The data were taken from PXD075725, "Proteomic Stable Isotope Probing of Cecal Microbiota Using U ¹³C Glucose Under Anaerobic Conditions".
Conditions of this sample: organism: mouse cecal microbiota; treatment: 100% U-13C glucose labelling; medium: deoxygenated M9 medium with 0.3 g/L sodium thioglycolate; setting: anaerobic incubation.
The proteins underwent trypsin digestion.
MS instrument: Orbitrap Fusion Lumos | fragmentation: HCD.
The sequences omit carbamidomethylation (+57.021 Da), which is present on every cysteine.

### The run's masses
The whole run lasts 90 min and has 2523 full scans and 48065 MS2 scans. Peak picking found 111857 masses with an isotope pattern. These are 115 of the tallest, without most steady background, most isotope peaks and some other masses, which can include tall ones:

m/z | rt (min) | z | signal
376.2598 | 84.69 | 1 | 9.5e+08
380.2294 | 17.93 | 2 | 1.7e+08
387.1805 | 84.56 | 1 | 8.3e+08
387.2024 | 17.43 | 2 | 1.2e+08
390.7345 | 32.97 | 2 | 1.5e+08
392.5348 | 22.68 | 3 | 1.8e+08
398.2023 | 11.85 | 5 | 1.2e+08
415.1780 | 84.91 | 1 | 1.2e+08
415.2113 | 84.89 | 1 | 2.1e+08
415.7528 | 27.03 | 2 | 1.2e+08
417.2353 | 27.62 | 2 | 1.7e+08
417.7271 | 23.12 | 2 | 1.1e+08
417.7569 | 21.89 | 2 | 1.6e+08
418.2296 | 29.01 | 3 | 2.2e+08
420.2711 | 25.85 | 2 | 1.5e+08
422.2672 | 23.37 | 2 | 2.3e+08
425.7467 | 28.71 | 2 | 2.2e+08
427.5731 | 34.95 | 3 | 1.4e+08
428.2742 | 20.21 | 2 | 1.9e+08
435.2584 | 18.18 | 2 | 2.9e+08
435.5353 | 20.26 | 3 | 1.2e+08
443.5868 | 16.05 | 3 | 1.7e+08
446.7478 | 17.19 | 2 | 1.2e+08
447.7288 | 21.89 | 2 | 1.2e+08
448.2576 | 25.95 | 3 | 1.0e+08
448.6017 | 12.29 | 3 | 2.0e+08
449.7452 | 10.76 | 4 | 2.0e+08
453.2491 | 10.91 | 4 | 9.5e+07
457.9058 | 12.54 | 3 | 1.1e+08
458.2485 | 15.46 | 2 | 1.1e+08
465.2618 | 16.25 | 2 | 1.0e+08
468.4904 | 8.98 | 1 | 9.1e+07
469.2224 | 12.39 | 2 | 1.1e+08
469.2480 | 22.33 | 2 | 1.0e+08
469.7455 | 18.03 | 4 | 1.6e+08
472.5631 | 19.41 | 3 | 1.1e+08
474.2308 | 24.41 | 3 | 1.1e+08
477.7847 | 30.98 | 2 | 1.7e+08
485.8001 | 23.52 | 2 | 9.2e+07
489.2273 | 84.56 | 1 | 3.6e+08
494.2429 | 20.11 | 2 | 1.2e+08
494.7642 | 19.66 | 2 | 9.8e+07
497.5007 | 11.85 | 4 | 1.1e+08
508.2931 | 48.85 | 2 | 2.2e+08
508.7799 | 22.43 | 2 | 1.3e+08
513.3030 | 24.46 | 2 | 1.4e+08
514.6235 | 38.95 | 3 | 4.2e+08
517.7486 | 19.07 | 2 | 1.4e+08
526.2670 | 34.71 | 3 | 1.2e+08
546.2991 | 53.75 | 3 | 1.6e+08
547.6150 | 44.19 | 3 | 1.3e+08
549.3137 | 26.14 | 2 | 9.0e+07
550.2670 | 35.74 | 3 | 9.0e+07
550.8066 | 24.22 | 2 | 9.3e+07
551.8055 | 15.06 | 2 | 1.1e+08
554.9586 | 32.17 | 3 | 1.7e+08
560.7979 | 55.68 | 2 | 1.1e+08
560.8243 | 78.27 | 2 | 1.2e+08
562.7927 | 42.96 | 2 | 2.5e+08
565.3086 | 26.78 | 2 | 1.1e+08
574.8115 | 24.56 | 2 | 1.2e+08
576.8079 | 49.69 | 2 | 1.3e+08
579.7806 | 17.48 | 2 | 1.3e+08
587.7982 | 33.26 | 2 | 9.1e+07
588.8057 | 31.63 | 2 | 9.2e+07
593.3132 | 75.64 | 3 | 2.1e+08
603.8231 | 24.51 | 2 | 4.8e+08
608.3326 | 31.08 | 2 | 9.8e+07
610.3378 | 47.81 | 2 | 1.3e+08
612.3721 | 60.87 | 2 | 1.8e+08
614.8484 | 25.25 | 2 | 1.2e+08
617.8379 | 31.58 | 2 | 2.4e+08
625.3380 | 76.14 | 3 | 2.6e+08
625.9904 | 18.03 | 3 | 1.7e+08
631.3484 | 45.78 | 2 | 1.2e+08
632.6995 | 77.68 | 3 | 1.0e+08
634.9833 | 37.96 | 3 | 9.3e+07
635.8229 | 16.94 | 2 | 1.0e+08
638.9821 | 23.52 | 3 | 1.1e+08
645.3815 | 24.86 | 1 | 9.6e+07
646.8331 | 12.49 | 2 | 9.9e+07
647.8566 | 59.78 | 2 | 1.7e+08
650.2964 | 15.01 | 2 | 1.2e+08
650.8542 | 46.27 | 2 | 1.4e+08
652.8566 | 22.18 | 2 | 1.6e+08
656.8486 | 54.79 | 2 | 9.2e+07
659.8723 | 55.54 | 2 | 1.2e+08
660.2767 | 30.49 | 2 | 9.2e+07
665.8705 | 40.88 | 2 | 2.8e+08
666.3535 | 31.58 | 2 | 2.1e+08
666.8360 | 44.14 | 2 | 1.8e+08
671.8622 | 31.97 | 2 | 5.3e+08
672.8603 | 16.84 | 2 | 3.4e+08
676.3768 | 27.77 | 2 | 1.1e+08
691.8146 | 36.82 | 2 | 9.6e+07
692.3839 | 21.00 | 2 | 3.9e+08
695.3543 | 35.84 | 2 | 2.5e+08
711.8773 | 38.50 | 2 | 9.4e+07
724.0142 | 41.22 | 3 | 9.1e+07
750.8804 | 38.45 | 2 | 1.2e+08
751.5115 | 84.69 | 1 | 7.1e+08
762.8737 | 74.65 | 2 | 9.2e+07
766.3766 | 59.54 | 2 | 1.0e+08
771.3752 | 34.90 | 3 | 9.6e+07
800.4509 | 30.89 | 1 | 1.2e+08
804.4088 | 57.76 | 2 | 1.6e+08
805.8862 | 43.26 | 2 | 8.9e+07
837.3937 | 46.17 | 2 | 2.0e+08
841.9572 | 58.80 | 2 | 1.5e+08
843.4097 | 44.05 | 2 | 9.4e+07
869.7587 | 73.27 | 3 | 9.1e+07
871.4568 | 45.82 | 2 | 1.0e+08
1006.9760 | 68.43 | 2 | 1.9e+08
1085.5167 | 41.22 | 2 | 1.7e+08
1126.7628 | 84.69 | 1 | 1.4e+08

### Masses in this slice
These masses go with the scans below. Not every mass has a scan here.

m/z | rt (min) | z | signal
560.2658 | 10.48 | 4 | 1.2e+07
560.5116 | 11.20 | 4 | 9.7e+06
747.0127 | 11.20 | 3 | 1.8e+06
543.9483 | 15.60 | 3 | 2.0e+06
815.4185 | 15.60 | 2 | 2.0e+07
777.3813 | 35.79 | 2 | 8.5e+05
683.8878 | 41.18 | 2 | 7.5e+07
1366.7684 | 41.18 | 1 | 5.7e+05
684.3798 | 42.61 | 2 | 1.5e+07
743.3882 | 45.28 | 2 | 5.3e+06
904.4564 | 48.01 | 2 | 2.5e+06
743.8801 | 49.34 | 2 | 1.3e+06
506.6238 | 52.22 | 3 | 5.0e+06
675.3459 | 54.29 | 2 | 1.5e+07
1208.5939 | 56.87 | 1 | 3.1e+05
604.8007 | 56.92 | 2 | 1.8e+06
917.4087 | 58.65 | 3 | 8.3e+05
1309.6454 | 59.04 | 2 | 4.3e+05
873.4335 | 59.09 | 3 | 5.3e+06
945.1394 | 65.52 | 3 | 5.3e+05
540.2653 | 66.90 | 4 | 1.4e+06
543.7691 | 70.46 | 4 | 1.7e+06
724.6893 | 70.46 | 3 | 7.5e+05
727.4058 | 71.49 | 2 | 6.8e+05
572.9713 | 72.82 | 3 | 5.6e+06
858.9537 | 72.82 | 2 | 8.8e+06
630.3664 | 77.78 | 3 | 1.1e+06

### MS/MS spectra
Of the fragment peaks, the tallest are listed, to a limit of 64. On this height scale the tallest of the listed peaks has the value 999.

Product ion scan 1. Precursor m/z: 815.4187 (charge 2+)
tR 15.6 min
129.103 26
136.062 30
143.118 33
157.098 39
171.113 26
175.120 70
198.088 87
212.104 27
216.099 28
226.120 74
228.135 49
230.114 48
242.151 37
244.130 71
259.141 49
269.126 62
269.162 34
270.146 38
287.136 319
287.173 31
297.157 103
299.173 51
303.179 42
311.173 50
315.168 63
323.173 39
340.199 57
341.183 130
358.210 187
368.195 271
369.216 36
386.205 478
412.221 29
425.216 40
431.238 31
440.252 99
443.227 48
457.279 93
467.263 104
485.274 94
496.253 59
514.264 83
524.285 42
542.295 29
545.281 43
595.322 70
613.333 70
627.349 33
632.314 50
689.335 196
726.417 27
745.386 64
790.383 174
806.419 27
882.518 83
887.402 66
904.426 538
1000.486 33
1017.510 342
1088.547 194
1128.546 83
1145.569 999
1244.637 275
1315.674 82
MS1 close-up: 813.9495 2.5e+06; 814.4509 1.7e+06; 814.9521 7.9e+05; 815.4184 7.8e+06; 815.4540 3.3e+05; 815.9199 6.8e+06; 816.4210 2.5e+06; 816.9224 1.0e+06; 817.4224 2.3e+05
Proposed peptides:
- VGSAAVGAINTGSNQQR 99%
Annotated peaks: y1 (175.120), y2 (303.179), y3 (431.238), y4 (545.281), y5 (632.314), y6 (689.335), y7 (790.383), y8 (904.426), y9 (1017.510), y10 (1088.547), y11 (1145.569), y12 (1244.637), y13 (1315.674), b2 (157.098), b3 (244.130), b4 (315.168), b5 (386.205), b6 (485.274), b7 (542.295), b8 (613.333), b9 (726.417), y8-17 (887.402), y9-17 (1000.486), y11-17 (1128.546), b3-18 (226.120), b4-18 (297.157), b5-18 (368.195), b6-18 (467.263), b7-18 (524.285), b8-18 (595.322), a2 (129.103), a4 (287.173), a5 (358.210), a6 (457.279), precursor-18^2 (806.419), int AV-28 (143.118), int AV (171.113), int NT-18 (198.088), int SAA-18 (212.104), int NT (216.099), int IN (228.135), int SAA (230.114), int AAV (242.151), int GSAA (287.136), int AIN (299.173)

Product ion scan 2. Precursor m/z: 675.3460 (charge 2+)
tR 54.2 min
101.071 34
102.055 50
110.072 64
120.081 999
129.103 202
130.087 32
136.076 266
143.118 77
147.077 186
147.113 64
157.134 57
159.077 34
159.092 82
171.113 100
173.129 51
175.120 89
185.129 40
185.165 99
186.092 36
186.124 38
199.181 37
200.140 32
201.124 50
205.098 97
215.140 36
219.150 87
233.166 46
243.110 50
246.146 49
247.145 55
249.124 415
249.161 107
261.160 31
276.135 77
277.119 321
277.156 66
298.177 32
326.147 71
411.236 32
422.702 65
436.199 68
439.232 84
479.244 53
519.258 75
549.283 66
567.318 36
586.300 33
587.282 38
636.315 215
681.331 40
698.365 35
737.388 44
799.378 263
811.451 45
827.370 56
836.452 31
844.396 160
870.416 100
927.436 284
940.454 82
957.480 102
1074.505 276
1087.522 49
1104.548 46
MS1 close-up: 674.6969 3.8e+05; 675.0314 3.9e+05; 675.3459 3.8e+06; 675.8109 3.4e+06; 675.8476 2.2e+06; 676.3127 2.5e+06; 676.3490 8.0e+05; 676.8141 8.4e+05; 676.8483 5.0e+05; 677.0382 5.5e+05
Proposed peptides: no peptide assigned
Some peaks fit a peptide that may have been co-isolated: FEFGAYSLTCR [z=2] - y1 (175.120), b2 (277.119), y3 (436.199), y4 (549.283), y5 (636.315), y6 (799.378), y7 (870.416), y8 (927.436), y9 (1074.505)

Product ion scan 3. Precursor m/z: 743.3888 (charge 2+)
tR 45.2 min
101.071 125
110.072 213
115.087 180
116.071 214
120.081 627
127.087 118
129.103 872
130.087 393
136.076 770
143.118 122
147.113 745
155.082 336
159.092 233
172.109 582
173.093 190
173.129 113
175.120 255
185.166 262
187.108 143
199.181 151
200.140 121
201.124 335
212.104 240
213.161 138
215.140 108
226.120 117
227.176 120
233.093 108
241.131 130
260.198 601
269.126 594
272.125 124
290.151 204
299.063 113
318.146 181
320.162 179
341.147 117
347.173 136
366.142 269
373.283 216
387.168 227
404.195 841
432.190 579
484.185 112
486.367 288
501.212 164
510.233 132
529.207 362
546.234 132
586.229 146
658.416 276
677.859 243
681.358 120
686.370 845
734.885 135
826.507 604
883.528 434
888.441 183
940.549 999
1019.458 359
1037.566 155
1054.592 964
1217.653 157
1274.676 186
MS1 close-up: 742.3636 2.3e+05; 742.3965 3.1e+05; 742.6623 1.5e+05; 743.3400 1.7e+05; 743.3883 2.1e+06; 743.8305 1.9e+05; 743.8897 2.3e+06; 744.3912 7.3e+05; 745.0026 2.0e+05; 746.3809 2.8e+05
Proposed peptides:
- GGPGYNGGPAGDLLLK 99%
Annotated peaks: y1 (147.113), y2 (260.198), y3 (373.283), y4 (486.367), y6 (658.416), y8 (826.507), y9 (883.528), y10 (940.549), y11 (1054.592), y12 (1217.653), y13 (1274.676), y14^2 (686.370), b3 (212.104), b4 (269.126), b5 (432.190), b6 (546.234), y1-18 (129.103), y1-17 (130.087), y11-17 (1037.566), y14-17^2 (677.859), b6-17 (529.207), b7-17 (586.229), a4 (241.131), a5 (404.195), precursor-17^2 (734.885), int GP-28 (127.087), int GP (155.082), int LL-28 (199.181), int GPA (226.120), int LL (227.176), int PGY (318.146), int PAGD (341.147), immonium Y (136.076)

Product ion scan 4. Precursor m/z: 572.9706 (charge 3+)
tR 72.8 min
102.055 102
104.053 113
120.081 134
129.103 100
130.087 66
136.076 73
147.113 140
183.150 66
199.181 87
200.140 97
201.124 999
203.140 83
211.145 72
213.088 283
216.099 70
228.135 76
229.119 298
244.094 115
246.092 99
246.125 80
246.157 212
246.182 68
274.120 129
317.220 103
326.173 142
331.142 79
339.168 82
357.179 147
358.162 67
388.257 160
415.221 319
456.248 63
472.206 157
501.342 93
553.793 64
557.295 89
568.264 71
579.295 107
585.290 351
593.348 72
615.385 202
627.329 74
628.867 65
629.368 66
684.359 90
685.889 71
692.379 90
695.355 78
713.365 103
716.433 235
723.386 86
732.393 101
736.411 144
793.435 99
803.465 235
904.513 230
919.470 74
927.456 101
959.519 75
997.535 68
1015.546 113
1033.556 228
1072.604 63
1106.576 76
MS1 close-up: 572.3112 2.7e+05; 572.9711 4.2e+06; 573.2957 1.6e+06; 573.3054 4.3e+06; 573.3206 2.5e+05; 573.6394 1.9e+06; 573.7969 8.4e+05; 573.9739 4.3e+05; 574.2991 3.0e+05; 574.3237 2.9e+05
Proposed peptides:
- DLENLVETSTNLAAVK 99%
Annotated peaks: y1 (147.113), y2 (246.182), y3 (317.220), y4 (388.257), y5 (501.342), y6 (615.385), y7 (716.433), y8 (803.465), y9 (904.513), y10 (1033.556), b2 (229.119), b3 (358.162), b4 (472.206), b5 (585.290), b6 (684.359), y1-18 (129.103), y1-17 (130.087), y10-18 (1015.546), b5-17 (568.264), a2 (201.124), a5 (557.295), int NL-28 (200.140), int TN (216.099), int NL (228.135), int EN (244.094), int LEN-18 (339.168), int LEN (357.179), int ENLV (456.248), immonium E (102.055)

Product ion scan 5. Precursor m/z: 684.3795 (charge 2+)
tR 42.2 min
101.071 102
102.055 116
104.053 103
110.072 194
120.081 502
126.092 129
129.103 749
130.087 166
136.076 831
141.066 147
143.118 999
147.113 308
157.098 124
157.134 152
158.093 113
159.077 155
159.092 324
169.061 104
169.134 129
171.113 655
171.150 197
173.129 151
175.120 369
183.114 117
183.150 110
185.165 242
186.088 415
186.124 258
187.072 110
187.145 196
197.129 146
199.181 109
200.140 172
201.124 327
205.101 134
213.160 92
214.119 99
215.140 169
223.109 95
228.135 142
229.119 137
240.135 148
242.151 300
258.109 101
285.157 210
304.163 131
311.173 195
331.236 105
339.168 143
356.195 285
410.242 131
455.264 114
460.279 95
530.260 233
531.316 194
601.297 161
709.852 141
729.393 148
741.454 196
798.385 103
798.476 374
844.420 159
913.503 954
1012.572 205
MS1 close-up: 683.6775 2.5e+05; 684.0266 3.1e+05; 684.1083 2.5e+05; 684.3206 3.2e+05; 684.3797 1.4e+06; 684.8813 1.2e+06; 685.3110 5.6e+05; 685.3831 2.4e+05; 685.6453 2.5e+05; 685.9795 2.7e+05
Proposed peptides:
- AVANVN(+0.98)GPIAEALK 99%
Annotated peaks: y1 (147.113), y3 (331.236), y4 (460.279), y5 (531.316), y7 (741.454), y8 (798.476), y9 (913.503), y10 (1012.572), b2 (171.113), b3 (242.151), b4 (356.195), b5 (455.264), y1-18 (129.103), y1-17 (130.087), b4-17 (339.168), a2 (143.118), int VAN (285.157), immonium E (102.055)

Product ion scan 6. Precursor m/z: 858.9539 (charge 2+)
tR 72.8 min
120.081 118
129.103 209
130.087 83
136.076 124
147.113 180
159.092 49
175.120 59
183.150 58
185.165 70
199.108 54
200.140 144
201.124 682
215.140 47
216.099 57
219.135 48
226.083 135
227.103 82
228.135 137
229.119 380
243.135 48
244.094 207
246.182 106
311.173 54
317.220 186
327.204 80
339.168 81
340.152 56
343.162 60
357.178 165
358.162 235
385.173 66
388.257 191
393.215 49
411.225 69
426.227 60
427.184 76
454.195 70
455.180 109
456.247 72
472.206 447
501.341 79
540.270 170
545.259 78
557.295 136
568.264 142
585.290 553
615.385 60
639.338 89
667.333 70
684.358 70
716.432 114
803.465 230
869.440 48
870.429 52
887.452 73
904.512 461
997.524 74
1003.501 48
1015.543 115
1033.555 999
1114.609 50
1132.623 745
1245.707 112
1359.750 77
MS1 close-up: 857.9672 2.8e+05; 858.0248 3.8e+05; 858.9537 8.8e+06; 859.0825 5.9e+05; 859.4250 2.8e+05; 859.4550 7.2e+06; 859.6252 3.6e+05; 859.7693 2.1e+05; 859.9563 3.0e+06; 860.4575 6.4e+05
The same neutral mass as scan 4, at another charge and at about the same time. Recurring here: scan 4's y3, y4, y5, y6, y7, y8, y9 and y10.
Proposed peptides:
- DLENLVETSTNLAAVK 99%
Annotated peaks: y1 (147.113), y2 (246.182), y3 (317.220), y4 (388.257), y5 (501.341), y6 (615.385), y7 (716.432), y8 (803.465), y9 (904.512), y10 (1033.555), y11 (1132.623), y12 (1245.707), y13 (1359.750), b2 (229.119), b3 (358.162), b4 (472.206), b5 (585.290), b6 (684.358), y1-18 (129.103), y1-17 (130.087), y10-18 (1015.543), y11-18 (1114.609), b3-18 (340.152), b4-18 (454.195), b4-17 (455.180), b5-17 (568.264), b6-17 (667.333), a2 (201.124), a5 (557.295), int NL-28 (200.140), int LE-28 (215.140), int TN (216.099), int EN-18 (226.083), int NL (228.135), int LE (243.135), int EN (244.094), int NLV (327.204), int LEN-18 (339.168), int LEN (357.178), int ENLV (456.247)

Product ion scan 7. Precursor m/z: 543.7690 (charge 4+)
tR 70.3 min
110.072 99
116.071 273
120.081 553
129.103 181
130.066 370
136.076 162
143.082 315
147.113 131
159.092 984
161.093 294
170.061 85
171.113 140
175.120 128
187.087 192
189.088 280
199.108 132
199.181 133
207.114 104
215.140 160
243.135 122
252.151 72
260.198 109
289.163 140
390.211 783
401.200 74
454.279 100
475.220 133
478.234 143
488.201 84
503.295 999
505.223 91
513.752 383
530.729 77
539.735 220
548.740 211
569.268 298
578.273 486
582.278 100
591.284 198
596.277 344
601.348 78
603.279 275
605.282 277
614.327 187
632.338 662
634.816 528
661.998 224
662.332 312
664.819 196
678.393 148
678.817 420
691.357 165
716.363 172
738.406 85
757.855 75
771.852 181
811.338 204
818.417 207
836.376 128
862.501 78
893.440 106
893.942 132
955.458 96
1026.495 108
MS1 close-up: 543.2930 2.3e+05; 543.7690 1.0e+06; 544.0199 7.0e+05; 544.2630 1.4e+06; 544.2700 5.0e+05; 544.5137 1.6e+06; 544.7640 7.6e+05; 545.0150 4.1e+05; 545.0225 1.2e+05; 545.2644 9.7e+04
Proposed peptides: no peptide assigned

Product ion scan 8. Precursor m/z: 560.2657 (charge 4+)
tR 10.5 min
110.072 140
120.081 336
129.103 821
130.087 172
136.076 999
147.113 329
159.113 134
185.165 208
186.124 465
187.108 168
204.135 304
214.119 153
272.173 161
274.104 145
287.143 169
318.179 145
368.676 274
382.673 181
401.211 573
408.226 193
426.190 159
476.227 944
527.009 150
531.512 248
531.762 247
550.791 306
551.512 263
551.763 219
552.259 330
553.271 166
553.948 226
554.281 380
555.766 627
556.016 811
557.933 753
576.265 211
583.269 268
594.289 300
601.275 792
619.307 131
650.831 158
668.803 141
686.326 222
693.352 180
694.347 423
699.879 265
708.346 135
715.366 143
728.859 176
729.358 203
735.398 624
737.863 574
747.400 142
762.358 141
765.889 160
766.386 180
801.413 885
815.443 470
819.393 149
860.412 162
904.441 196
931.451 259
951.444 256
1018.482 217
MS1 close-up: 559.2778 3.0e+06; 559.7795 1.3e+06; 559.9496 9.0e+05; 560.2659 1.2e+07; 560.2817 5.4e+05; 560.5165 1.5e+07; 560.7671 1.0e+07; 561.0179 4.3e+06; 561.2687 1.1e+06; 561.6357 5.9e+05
Proposed peptides:
- DGKYHYSSLNNGTPKEENGK 99%
Annotated peaks: y1 (147.113), y2 (204.135), y3 (318.179), y5 (576.265), y7 (801.413), y7^2 (401.211), y11^2 (594.289), y12^2 (650.831), y13^2 (694.347), y14^2 (737.863), y15^2 (819.393), y19^3 (708.346), y19^4 (531.512), b5 (601.275), b6^2 (382.673), b7^2 (426.190), b10^2 (583.269), b12^2 (668.803), y1-18 (129.103), y1-17 (130.087), y2-18 (186.124), y2-17 (187.108), y14-18^2 (728.859), precursor-18^4 (555.766), precursor-17^4 (556.016), immonium H (110.072), immonium Y (136.076), y19^4 13C (531.762), y14-18^2 13C (729.358)

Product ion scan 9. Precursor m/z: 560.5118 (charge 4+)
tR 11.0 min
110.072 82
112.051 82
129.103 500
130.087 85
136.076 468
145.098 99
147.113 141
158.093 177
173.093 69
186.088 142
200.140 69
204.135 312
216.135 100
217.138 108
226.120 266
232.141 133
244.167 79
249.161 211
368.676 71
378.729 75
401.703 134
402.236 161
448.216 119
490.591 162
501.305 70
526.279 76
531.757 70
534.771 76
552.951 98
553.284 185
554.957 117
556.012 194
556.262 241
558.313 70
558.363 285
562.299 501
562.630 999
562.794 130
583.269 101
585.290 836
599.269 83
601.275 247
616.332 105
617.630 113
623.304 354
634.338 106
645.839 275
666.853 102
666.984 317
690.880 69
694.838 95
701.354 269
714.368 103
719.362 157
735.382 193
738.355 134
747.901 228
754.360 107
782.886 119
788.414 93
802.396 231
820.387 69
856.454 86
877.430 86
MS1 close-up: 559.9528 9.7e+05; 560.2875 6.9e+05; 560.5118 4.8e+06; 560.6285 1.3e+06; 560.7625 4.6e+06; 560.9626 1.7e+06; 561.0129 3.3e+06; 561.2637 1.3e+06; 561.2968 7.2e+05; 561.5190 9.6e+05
Relative to scan 8, this peptide measures about 0.98 Da heavier. Recurring here: that scan's b5, b10^2, y1 and y2. Shifted by that mass, divided by the ion's charge: scan 8's y7 to 802.396, y7^2 to 401.703, y13^2 to 694.838, y14^2 to 738.355, y19^4 to 531.757.
Proposed peptides:
- DGKYHYSSLNNGTPKEEN(+0.98)GK 85%
Annotated peaks: y1 (147.113), y2 (204.135), y7 (802.396), y7^2 (401.703), y13^2 (694.838), y14^2 (738.355), y19^4 (531.757), b5 (601.275), b10^2 (583.269), y1-18 (129.103), y1-17 (130.087), precursor-18^4 (556.012), precursor-17^4 (556.262), int PKEEN(+0.98) (599.269), immonium H (110.072), immonium Y (136.076)

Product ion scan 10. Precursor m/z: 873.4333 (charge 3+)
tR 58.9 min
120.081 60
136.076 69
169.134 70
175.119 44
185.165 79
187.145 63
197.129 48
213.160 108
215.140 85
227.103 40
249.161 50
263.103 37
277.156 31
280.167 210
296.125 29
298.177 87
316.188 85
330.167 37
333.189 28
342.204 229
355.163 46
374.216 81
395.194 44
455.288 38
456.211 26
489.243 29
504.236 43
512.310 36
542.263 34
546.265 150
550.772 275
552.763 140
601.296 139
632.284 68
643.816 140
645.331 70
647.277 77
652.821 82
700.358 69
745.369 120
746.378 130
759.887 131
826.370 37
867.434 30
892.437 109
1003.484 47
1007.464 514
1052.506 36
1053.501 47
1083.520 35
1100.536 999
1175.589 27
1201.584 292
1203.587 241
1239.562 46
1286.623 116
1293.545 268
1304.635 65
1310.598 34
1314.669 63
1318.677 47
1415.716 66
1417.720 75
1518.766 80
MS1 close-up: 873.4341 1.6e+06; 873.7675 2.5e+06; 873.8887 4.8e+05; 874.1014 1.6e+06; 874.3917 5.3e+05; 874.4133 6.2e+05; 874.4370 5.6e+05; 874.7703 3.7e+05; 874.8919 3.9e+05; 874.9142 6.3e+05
Proposed peptides:
- RAESGMIFDPVTITPEQTVGDAQR 99%
Annotated peaks: y1 (175.119), y3 (374.216), y4 (489.243), y5 (546.265), y6 (645.331), y7 (746.378), y9 (1003.484), y10 (1100.536), y10^2 (550.772), y11 (1201.584), y11^2 (601.296), y12 (1314.669), y13 (1415.716), b6 (632.284), b7 (745.369), b8 (892.437), b9 (1007.464), b9^2 (504.236), b10^2 (552.763), b11 (1203.587), b12 (1304.635), b12^2 (652.821), b13 (1417.720), b14 (1518.766), b14^2 (759.887), y10-17 (1083.520), y10-17^2 (542.263), b12-18 (1286.623), b12-18^2 (643.816), b13-18^2 (700.358), a11 (1175.589), precursor-18^3 (867.434), int PV-28 (169.134), int TI-28 (187.145), int PV (197.129), int TI (215.140), int PE (227.103), int FD (263.103), int PVT-18 (280.167), int PVT (298.177), int TIT (316.188), int PEQ (355.163), int TPEQ (456.211), int PVTIT (512.310), immonium F (120.081)
Probably mixed in: IYCAGENLCFWSAR [z=2] - b2 (277.156), y3 (333.189), y6 (826.370), y8 (1053.501), y10 (1239.562), y11 (1310.598)

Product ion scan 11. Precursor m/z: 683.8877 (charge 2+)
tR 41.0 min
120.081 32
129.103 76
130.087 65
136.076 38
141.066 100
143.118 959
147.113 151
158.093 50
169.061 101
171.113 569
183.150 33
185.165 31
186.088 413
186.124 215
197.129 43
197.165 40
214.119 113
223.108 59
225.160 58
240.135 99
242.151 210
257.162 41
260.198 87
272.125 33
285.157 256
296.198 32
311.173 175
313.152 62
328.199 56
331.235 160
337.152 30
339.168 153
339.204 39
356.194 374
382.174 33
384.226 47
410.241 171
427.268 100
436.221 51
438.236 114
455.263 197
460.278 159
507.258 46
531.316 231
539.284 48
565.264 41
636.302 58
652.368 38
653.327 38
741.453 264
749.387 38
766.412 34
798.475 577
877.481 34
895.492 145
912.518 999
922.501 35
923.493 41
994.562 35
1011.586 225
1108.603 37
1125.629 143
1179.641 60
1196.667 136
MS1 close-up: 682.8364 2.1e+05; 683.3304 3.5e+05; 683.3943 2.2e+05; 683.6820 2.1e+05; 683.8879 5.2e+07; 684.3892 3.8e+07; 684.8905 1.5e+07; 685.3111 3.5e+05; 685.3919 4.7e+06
Relative to scan 5, this peptide measures about 0.98 Da lighter. Recurring here: scan 5's b4, b5, y1, y3, y4, y5, y7 and y8. Shifted by that mass: scan 5's y9 to 912.518, y10 to 1011.586.
Proposed peptides:
- AVANVNGPIAEALK 99%
Annotated peaks: y1 (147.113), y2 (260.198), y3 (331.235), y4 (460.278), y5 (531.316), y7 (741.453), y8 (798.475), y9 (912.518), y10 (1011.586), y11 (1125.629), y12 (1196.667), b2 (171.113), b3 (242.151), b4 (356.194), b5 (455.263), y1-18 (129.103), y1-17 (130.087), y9-17 (895.492), y10-17 (994.562), y11-17 (1108.603), y12-17 (1179.641), b4-17 (339.168), b5-17 (438.236), a2 (143.118), a4 (328.199), a5 (427.268), int AN-28 (158.093), int AN (186.088), int NV-28 (186.124), int NV (214.119), int AEA (272.125), int VAN (285.157), int GPIA (339.204), int VANV (384.226)

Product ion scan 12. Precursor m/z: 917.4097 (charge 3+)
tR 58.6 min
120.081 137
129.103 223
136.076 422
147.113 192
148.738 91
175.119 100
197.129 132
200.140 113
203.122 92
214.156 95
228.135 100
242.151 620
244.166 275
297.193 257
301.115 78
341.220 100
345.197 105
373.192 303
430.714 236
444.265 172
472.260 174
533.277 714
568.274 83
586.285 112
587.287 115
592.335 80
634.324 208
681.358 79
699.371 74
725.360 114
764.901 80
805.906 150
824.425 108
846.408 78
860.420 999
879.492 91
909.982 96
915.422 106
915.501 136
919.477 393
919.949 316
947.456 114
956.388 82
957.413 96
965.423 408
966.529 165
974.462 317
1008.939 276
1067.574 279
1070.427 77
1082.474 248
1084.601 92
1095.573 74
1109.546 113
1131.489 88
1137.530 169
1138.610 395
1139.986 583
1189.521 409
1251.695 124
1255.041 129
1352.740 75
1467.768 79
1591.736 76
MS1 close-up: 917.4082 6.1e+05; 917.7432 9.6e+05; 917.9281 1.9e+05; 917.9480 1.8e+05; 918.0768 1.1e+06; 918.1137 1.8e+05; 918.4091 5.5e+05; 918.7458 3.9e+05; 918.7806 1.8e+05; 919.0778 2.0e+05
Proposed peptides:
- AGLMVDFSPCDKEYYNPETPGMTK 99%
Annotated peaks: y1 (147.113), y5 (533.277), y6 (634.324), y8 (860.420), y8^2 (430.714), y9 (974.462), y10 (1137.530), y16^2 (965.423), y17^2 (1008.939), y18^2 (1082.474), y19^2 (1139.986), y20^2 (1189.521), y21^2 (1255.041), b3 (242.151), b4 (373.192), b5 (472.260), b6 (587.287), y1-18 (129.103), a3 (214.156), a4 (345.197), a5 (444.265), immonium F (120.081), immonium Y (136.076)

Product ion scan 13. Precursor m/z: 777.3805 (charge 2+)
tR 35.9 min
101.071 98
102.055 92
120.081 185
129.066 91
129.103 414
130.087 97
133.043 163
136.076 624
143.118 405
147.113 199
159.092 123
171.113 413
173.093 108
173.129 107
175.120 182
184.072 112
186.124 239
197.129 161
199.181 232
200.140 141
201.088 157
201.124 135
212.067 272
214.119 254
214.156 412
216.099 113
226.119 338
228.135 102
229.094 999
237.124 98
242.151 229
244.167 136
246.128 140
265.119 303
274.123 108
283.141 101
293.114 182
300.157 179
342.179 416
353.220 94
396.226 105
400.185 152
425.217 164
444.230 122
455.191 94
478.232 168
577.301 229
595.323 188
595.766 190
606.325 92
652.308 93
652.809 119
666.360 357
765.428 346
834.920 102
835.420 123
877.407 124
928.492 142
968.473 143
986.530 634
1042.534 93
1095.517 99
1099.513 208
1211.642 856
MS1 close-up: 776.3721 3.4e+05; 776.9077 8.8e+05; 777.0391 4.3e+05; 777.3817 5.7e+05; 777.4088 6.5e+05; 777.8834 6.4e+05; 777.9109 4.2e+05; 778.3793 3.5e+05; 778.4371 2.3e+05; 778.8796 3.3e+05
Proposed peptides: unknown

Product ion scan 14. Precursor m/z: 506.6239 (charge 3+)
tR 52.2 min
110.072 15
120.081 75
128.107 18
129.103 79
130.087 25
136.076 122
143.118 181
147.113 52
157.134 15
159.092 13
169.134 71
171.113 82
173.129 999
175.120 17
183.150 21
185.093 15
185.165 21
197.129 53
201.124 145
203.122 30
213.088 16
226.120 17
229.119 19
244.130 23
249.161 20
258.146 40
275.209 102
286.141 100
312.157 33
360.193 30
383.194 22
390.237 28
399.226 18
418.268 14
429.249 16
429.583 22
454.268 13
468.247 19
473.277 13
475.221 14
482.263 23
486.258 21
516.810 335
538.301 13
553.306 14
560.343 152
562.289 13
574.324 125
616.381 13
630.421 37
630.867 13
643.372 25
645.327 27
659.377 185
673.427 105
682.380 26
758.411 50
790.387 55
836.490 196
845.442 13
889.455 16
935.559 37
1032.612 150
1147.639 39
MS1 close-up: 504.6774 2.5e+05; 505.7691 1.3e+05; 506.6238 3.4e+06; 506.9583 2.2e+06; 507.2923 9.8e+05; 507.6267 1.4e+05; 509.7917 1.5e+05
Proposed peptides:
- SLGLDPVYLGIDKK 75%
Annotated peaks: y1 (147.113), y2 (275.209), y3 (390.237), y5 (560.343), y6 (673.427), y7 (836.490), y8 (935.559), y9 (1032.612), y9^2 (516.810), y10 (1147.639), y10^2 (574.324), y11^2 (630.867), y12^2 (659.377), b2 (201.124), b3 (258.146), b5 (486.258), b7 (682.380), b8 (845.442), y1-18 (129.103), y1-17 (130.087), b5-18 (468.247), a2 (173.129), int LG-28 (143.118), int PV-28 (169.134), int LG (171.113), int DP-28 (185.093), int PV (197.129), int DP (213.088), int LD (229.119), int DK (244.130), int GLD (286.141), int DPV (312.157), int PVY (360.193), int GLDP (383.194), int LGLD (399.226), int PVYL (473.277), int DPVY (475.221), immonium Y (136.076)

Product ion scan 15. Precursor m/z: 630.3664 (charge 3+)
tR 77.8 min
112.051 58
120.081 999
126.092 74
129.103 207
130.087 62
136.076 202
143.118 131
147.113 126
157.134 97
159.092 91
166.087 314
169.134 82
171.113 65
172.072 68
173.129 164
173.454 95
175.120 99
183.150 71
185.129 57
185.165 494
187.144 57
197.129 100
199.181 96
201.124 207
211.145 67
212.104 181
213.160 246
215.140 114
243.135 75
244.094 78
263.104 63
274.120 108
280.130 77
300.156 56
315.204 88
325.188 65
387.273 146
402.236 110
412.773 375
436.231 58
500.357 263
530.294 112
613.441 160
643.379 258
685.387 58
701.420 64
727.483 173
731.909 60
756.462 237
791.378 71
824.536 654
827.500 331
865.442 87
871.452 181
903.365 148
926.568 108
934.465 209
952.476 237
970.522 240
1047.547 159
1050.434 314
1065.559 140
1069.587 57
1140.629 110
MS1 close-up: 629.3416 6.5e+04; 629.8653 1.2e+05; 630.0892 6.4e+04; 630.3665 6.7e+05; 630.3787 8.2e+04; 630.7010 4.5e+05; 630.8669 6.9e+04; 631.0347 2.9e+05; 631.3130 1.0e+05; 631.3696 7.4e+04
Proposed peptides:
- GSLLHDIESLPNIIVLR 99%
Annotated peaks: y1 (175.120), y3 (387.273), y4 (500.357), y5 (613.441), y6 (727.483), y7 (824.536), y7^2 (412.773), b8 (865.442), b9 (952.476), b10 (1065.559), b9-18 (934.465), b10-18 (1047.547), int LPN (325.188)

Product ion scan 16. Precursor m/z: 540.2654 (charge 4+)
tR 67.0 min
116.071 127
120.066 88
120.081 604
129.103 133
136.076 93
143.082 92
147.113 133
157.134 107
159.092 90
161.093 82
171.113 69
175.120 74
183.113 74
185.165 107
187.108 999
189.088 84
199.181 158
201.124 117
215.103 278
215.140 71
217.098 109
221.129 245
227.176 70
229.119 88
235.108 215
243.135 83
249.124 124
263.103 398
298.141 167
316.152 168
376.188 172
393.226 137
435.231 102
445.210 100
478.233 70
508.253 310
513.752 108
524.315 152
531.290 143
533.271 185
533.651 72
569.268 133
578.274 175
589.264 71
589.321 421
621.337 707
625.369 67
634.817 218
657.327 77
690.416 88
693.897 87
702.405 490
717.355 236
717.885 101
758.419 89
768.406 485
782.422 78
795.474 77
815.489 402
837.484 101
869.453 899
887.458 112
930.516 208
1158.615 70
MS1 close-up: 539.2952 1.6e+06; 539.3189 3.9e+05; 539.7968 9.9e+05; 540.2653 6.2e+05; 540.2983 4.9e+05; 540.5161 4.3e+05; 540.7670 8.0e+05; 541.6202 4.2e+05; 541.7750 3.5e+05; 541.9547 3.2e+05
Proposed peptides:
- STPTFDQLLEAGCHFGHLK 90%
Annotated peaks: y1 (147.113), y8^2 (478.233), y9^2 (513.752), y10^2 (578.274), y11^2 (634.817), y17^3 (657.327), b2 (189.088), y1-18 (129.103), y10-18^2 (569.268), a2 (161.093), immonium F (120.081)

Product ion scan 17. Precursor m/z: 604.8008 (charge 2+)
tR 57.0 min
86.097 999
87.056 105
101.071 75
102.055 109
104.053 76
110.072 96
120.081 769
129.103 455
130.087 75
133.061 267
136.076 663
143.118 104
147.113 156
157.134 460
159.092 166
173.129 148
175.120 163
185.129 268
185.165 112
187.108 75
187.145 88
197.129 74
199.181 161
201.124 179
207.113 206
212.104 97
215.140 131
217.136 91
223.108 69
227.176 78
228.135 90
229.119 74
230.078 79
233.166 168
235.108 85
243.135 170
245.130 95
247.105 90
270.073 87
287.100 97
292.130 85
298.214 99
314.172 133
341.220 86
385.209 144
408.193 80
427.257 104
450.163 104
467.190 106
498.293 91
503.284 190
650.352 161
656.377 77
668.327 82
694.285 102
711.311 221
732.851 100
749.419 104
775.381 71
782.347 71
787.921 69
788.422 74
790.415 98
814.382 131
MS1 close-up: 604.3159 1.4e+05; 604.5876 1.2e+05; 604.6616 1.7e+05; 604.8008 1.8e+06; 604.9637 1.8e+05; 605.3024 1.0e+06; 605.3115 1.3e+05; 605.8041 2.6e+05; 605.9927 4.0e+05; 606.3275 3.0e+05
Proposed peptides:
- AIIEAPFYGNN 99%
Annotated peaks: y1 (133.061), y2 (247.105), y4 (467.190), y6 (711.311), y7 (782.347), b2 (185.129), b3 (298.214), b4 (427.257), b5 (498.293), y2-17 (230.078), y3-17 (287.100), y4-17 (450.163), y6-17 (694.285), a2 (157.134), int II-28 (199.181), int IE-28 (215.140), int PF-28 (217.136), int II (227.176), int IE (243.135), int PF (245.130), int IEA (314.172), int PFY (408.193), immonium L/I (86.097), immonium N (87.056), immonium E (102.055), immonium F (120.081), immonium Y (136.076)

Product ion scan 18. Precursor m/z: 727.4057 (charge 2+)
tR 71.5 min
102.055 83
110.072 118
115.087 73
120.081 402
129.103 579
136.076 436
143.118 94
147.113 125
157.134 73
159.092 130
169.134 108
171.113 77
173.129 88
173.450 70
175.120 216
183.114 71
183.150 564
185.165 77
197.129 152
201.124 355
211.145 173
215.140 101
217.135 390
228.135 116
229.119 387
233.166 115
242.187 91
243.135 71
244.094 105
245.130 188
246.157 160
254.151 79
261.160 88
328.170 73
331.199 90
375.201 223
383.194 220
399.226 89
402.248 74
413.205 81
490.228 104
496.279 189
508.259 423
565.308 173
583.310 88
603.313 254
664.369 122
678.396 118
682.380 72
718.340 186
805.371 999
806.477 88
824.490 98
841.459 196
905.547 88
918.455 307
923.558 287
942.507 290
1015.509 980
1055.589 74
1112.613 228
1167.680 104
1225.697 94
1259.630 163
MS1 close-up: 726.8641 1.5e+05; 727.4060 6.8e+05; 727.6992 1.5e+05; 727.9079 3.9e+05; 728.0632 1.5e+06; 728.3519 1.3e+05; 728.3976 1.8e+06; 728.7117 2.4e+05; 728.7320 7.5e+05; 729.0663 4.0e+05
Proposed peptides:
- VEIGLTYIYGIGR 99%
Annotated peaks: y1 (175.120), y4 (402.248), y5 (565.308), y6 (678.396), y7 (841.459), y8 (942.507), y9 (1055.589), y10 (1112.613), y11 (1225.697), b2 (229.119), b4 (399.226), a2 (201.124), int GIG (228.135), immonium E (102.055), immonium Y (136.076)
Probably mixed in: LKPVGEISVPFPISDIDEAR [z=3] - b2 (242.187), y2 (246.157), y3 (375.201), y4 (490.228), y5 (603.313), y6 (718.340), y7 (805.371), b8 (824.490), y8 (918.455), b9 (923.558), y9 (1015.509), b11 (1167.680), y11 (1259.630)

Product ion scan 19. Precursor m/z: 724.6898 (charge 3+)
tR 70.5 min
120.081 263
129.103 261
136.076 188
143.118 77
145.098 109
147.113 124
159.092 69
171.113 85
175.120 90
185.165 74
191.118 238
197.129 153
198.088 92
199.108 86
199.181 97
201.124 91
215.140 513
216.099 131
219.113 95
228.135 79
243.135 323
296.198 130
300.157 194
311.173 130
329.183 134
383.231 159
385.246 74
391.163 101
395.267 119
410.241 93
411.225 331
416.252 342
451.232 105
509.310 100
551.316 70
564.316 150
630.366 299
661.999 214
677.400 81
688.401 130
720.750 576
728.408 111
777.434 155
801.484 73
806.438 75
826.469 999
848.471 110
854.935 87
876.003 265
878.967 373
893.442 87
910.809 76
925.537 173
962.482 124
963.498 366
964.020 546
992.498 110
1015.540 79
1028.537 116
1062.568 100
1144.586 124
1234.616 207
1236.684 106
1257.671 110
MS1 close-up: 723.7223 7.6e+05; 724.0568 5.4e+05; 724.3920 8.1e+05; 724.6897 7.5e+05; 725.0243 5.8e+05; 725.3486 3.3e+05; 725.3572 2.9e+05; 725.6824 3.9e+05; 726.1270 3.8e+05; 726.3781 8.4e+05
Proposed peptides: no confident match

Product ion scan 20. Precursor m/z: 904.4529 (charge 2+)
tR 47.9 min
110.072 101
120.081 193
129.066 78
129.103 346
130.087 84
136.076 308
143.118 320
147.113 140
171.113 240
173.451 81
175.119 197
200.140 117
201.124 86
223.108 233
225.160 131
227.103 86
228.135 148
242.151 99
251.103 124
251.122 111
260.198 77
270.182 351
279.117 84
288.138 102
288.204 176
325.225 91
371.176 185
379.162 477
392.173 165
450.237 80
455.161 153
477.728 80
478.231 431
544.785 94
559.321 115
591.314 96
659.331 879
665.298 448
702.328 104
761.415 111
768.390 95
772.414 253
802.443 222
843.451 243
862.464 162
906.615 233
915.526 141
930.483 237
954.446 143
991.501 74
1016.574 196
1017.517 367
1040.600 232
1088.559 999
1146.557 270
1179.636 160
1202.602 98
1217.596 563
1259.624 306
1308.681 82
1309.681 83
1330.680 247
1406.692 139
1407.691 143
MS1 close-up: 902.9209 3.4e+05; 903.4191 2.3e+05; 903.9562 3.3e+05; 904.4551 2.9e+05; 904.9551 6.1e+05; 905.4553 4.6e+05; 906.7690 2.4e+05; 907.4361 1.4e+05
Proposed peptides:
- SYQVIAESSALPAVCGR 99%
Annotated peaks: y1 (175.119), y3 (392.173), y6 (659.331), y7 (772.414), y8 (843.451), y9 (930.483), y10 (1017.517), y11 (1146.557), y12 (1217.596), y13 (1330.680), b2 (251.103), b3 (379.162), b4 (478.231), b5 (591.314), a2 (223.108), a4 (450.237), immonium Y (136.076)
Probably mixed in: IGVMFGNPETTTGGNALK [z=2] - y1 (147.113), b2 (171.113), y2 (260.198), b3 (270.182), y6 (559.321), y8 (761.415), y9 (862.464), y10 (991.501), y11 (1088.559), y12 (1202.602), y13 (1259.624), y14 (1406.692)

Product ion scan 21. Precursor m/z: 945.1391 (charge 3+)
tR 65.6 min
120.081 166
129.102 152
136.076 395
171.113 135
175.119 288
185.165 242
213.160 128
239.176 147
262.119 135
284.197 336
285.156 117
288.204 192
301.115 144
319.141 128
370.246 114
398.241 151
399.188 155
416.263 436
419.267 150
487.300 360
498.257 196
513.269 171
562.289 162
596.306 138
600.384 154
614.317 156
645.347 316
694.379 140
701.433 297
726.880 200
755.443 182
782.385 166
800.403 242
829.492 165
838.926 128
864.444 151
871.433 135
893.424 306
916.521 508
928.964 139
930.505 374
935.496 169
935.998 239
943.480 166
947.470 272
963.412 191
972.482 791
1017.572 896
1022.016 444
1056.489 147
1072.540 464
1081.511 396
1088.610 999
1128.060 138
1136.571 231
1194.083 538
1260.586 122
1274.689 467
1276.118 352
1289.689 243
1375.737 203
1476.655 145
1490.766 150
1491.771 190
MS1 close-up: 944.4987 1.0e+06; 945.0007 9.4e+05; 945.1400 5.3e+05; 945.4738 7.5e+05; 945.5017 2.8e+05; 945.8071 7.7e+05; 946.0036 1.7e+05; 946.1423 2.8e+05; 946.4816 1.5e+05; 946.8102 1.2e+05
Proposed peptides:
- IGLYDQTVSEQFYPYIRPQETGTK 99%
Annotated peaks: y11 (1289.689), y11^2 (645.347), y12^2 (726.880), y14^2 (864.444), y15^2 (928.964), y16^2 (972.482), y17^2 (1022.016), y18^2 (1072.540), y19^2 (1136.571), y20^2 (1194.083), b2 (171.113), b3 (284.197), b5 (562.289), y1-18 (129.102), y19-17^2 (1128.060), immonium F (120.081), immonium Y (136.076)
Probably mixed in: VLGGADTWATSQTLAGAIR [z=2] - y1 (175.119), b2 (213.160), y2 (288.204), b5 (398.241), y4 (416.263), y5 (487.300), b6 (513.269), y6 (600.384), b7 (614.317), y7 (701.433), y8 (829.492), b9 (871.433), y9 (916.521), y10 (1017.572), y11 (1088.610), y12 (1274.689), y13 (1375.737), y14 (1490.766)

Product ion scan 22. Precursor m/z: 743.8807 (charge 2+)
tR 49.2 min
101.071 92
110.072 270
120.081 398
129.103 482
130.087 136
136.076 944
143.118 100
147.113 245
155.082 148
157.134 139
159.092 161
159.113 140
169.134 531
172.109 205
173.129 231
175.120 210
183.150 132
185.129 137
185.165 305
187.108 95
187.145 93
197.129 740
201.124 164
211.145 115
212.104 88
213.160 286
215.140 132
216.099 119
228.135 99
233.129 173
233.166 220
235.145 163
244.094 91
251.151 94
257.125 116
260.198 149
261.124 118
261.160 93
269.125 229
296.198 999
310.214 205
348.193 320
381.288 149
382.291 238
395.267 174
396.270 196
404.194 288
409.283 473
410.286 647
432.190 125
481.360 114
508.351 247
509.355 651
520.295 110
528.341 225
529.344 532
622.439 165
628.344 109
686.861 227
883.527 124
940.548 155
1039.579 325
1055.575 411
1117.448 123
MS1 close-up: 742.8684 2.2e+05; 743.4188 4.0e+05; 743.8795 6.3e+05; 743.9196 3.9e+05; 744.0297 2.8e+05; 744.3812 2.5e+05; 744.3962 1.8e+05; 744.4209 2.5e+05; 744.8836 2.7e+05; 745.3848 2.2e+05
Compared with scan 3, the neutral mass is about 0.98 Da heavier. Shared peaks include that scan's b3, b4, b5, y1, y2, y9 and y10. Moved by the same mass, divided by the ion's charge: that scan's y11 to 1055.575, y14^2 to 686.861.
Proposed peptides:
- GGPGYN(+0.98)GGPAGDLLLK 99%
Annotated peaks: y1 (147.113), y2 (260.198), y9 (883.527), y10 (940.548), y11 (1055.575), y14^2 (686.861), b3 (212.104), b4 (269.125), b5 (432.190), y1-18 (129.103), y1-17 (130.087), a5 (404.194), immonium Y (136.076)

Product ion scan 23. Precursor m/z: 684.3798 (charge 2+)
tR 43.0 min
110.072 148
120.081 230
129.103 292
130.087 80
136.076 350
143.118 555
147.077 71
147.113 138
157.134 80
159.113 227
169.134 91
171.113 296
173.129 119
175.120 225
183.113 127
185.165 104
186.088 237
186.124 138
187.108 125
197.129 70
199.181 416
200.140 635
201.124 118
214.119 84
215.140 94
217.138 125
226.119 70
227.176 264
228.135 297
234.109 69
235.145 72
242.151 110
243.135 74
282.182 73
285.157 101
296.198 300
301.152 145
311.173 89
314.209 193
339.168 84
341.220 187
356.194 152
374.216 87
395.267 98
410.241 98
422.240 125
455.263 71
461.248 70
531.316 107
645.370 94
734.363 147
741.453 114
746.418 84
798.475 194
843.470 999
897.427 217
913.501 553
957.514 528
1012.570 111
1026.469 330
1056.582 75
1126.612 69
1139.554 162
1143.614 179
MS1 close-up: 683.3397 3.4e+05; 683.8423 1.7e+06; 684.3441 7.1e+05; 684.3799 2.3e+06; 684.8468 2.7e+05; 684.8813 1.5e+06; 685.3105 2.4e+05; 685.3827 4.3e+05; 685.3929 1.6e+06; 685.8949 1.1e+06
Same precursor as scan 5. Recurring here: scan 5's b4, b5, y1, y5, y7, y8, y9 and y10.
Proposed peptides:
- AVANVN(+0.98)GPIAEALK 99%
Annotated peaks: y1 (147.113), y5 (531.316), y7 (741.453), y8 (798.475), y9 (913.501), y10 (1012.570), y11 (1126.612), b2 (171.113), b3 (242.151), b4 (356.194), b5 (455.263), y1-18 (129.103), y1-17 (130.087), y3-17 (314.209), b4-17 (339.168), a2 (143.118), int PIA (282.182), int VAN (285.157)

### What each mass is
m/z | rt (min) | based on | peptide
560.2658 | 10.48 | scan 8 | DGKYHYSSLNNGTPKEENGK
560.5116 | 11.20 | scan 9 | DGKYHYSSLNNGTPKEEN(+0.98)GK
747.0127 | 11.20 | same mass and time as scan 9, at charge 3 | DGKYHYSSLNNGTPKEEN(+0.98)GK
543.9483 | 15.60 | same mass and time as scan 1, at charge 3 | VGSAAVGAINTGSNQQR
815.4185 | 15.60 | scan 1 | VGSAAVGAINTGSNQQR
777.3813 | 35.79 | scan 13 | unknown
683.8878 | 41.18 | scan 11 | AVANVNGPIAEALK
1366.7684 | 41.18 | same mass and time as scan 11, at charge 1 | AVANVNGPIAEALK
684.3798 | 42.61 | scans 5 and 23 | AVANVN(+0.98)GPIAEALK
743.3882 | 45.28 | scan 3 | GGPGYNGGPAGDLLLK
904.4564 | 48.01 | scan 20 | SYQVIAESSALPAVCGR
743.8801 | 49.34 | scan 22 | GGPGYN(+0.98)GGPAGDLLLK
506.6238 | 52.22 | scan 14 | SLGLDPVYLGIDKK (uncertain)
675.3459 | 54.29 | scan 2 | unknown
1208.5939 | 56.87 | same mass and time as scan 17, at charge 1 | AIIEAPFYGNN
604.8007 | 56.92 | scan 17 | AIIEAPFYGNN
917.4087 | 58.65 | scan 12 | AGLMVDFSPCDKEYYNPETPGMTK
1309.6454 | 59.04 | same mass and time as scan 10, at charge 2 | RAESGMIFDPVTITPEQTVGDAQR
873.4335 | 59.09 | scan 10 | RAESGMIFDPVTITPEQTVGDAQR
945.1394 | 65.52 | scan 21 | IGLYDQTVSEQFYPYIRPQETGTK
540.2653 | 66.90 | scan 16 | STPTFDQLLEAGCHFGHLK
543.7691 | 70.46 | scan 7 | unknown
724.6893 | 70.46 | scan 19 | unknown
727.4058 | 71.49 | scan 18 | VEIGLTYIYGIGR
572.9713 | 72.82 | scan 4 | DLENLVETSTNLAAVK
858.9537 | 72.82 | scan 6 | DLENLVETSTNLAAVK
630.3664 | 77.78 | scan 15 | GSLLHDIESLPNIIVLR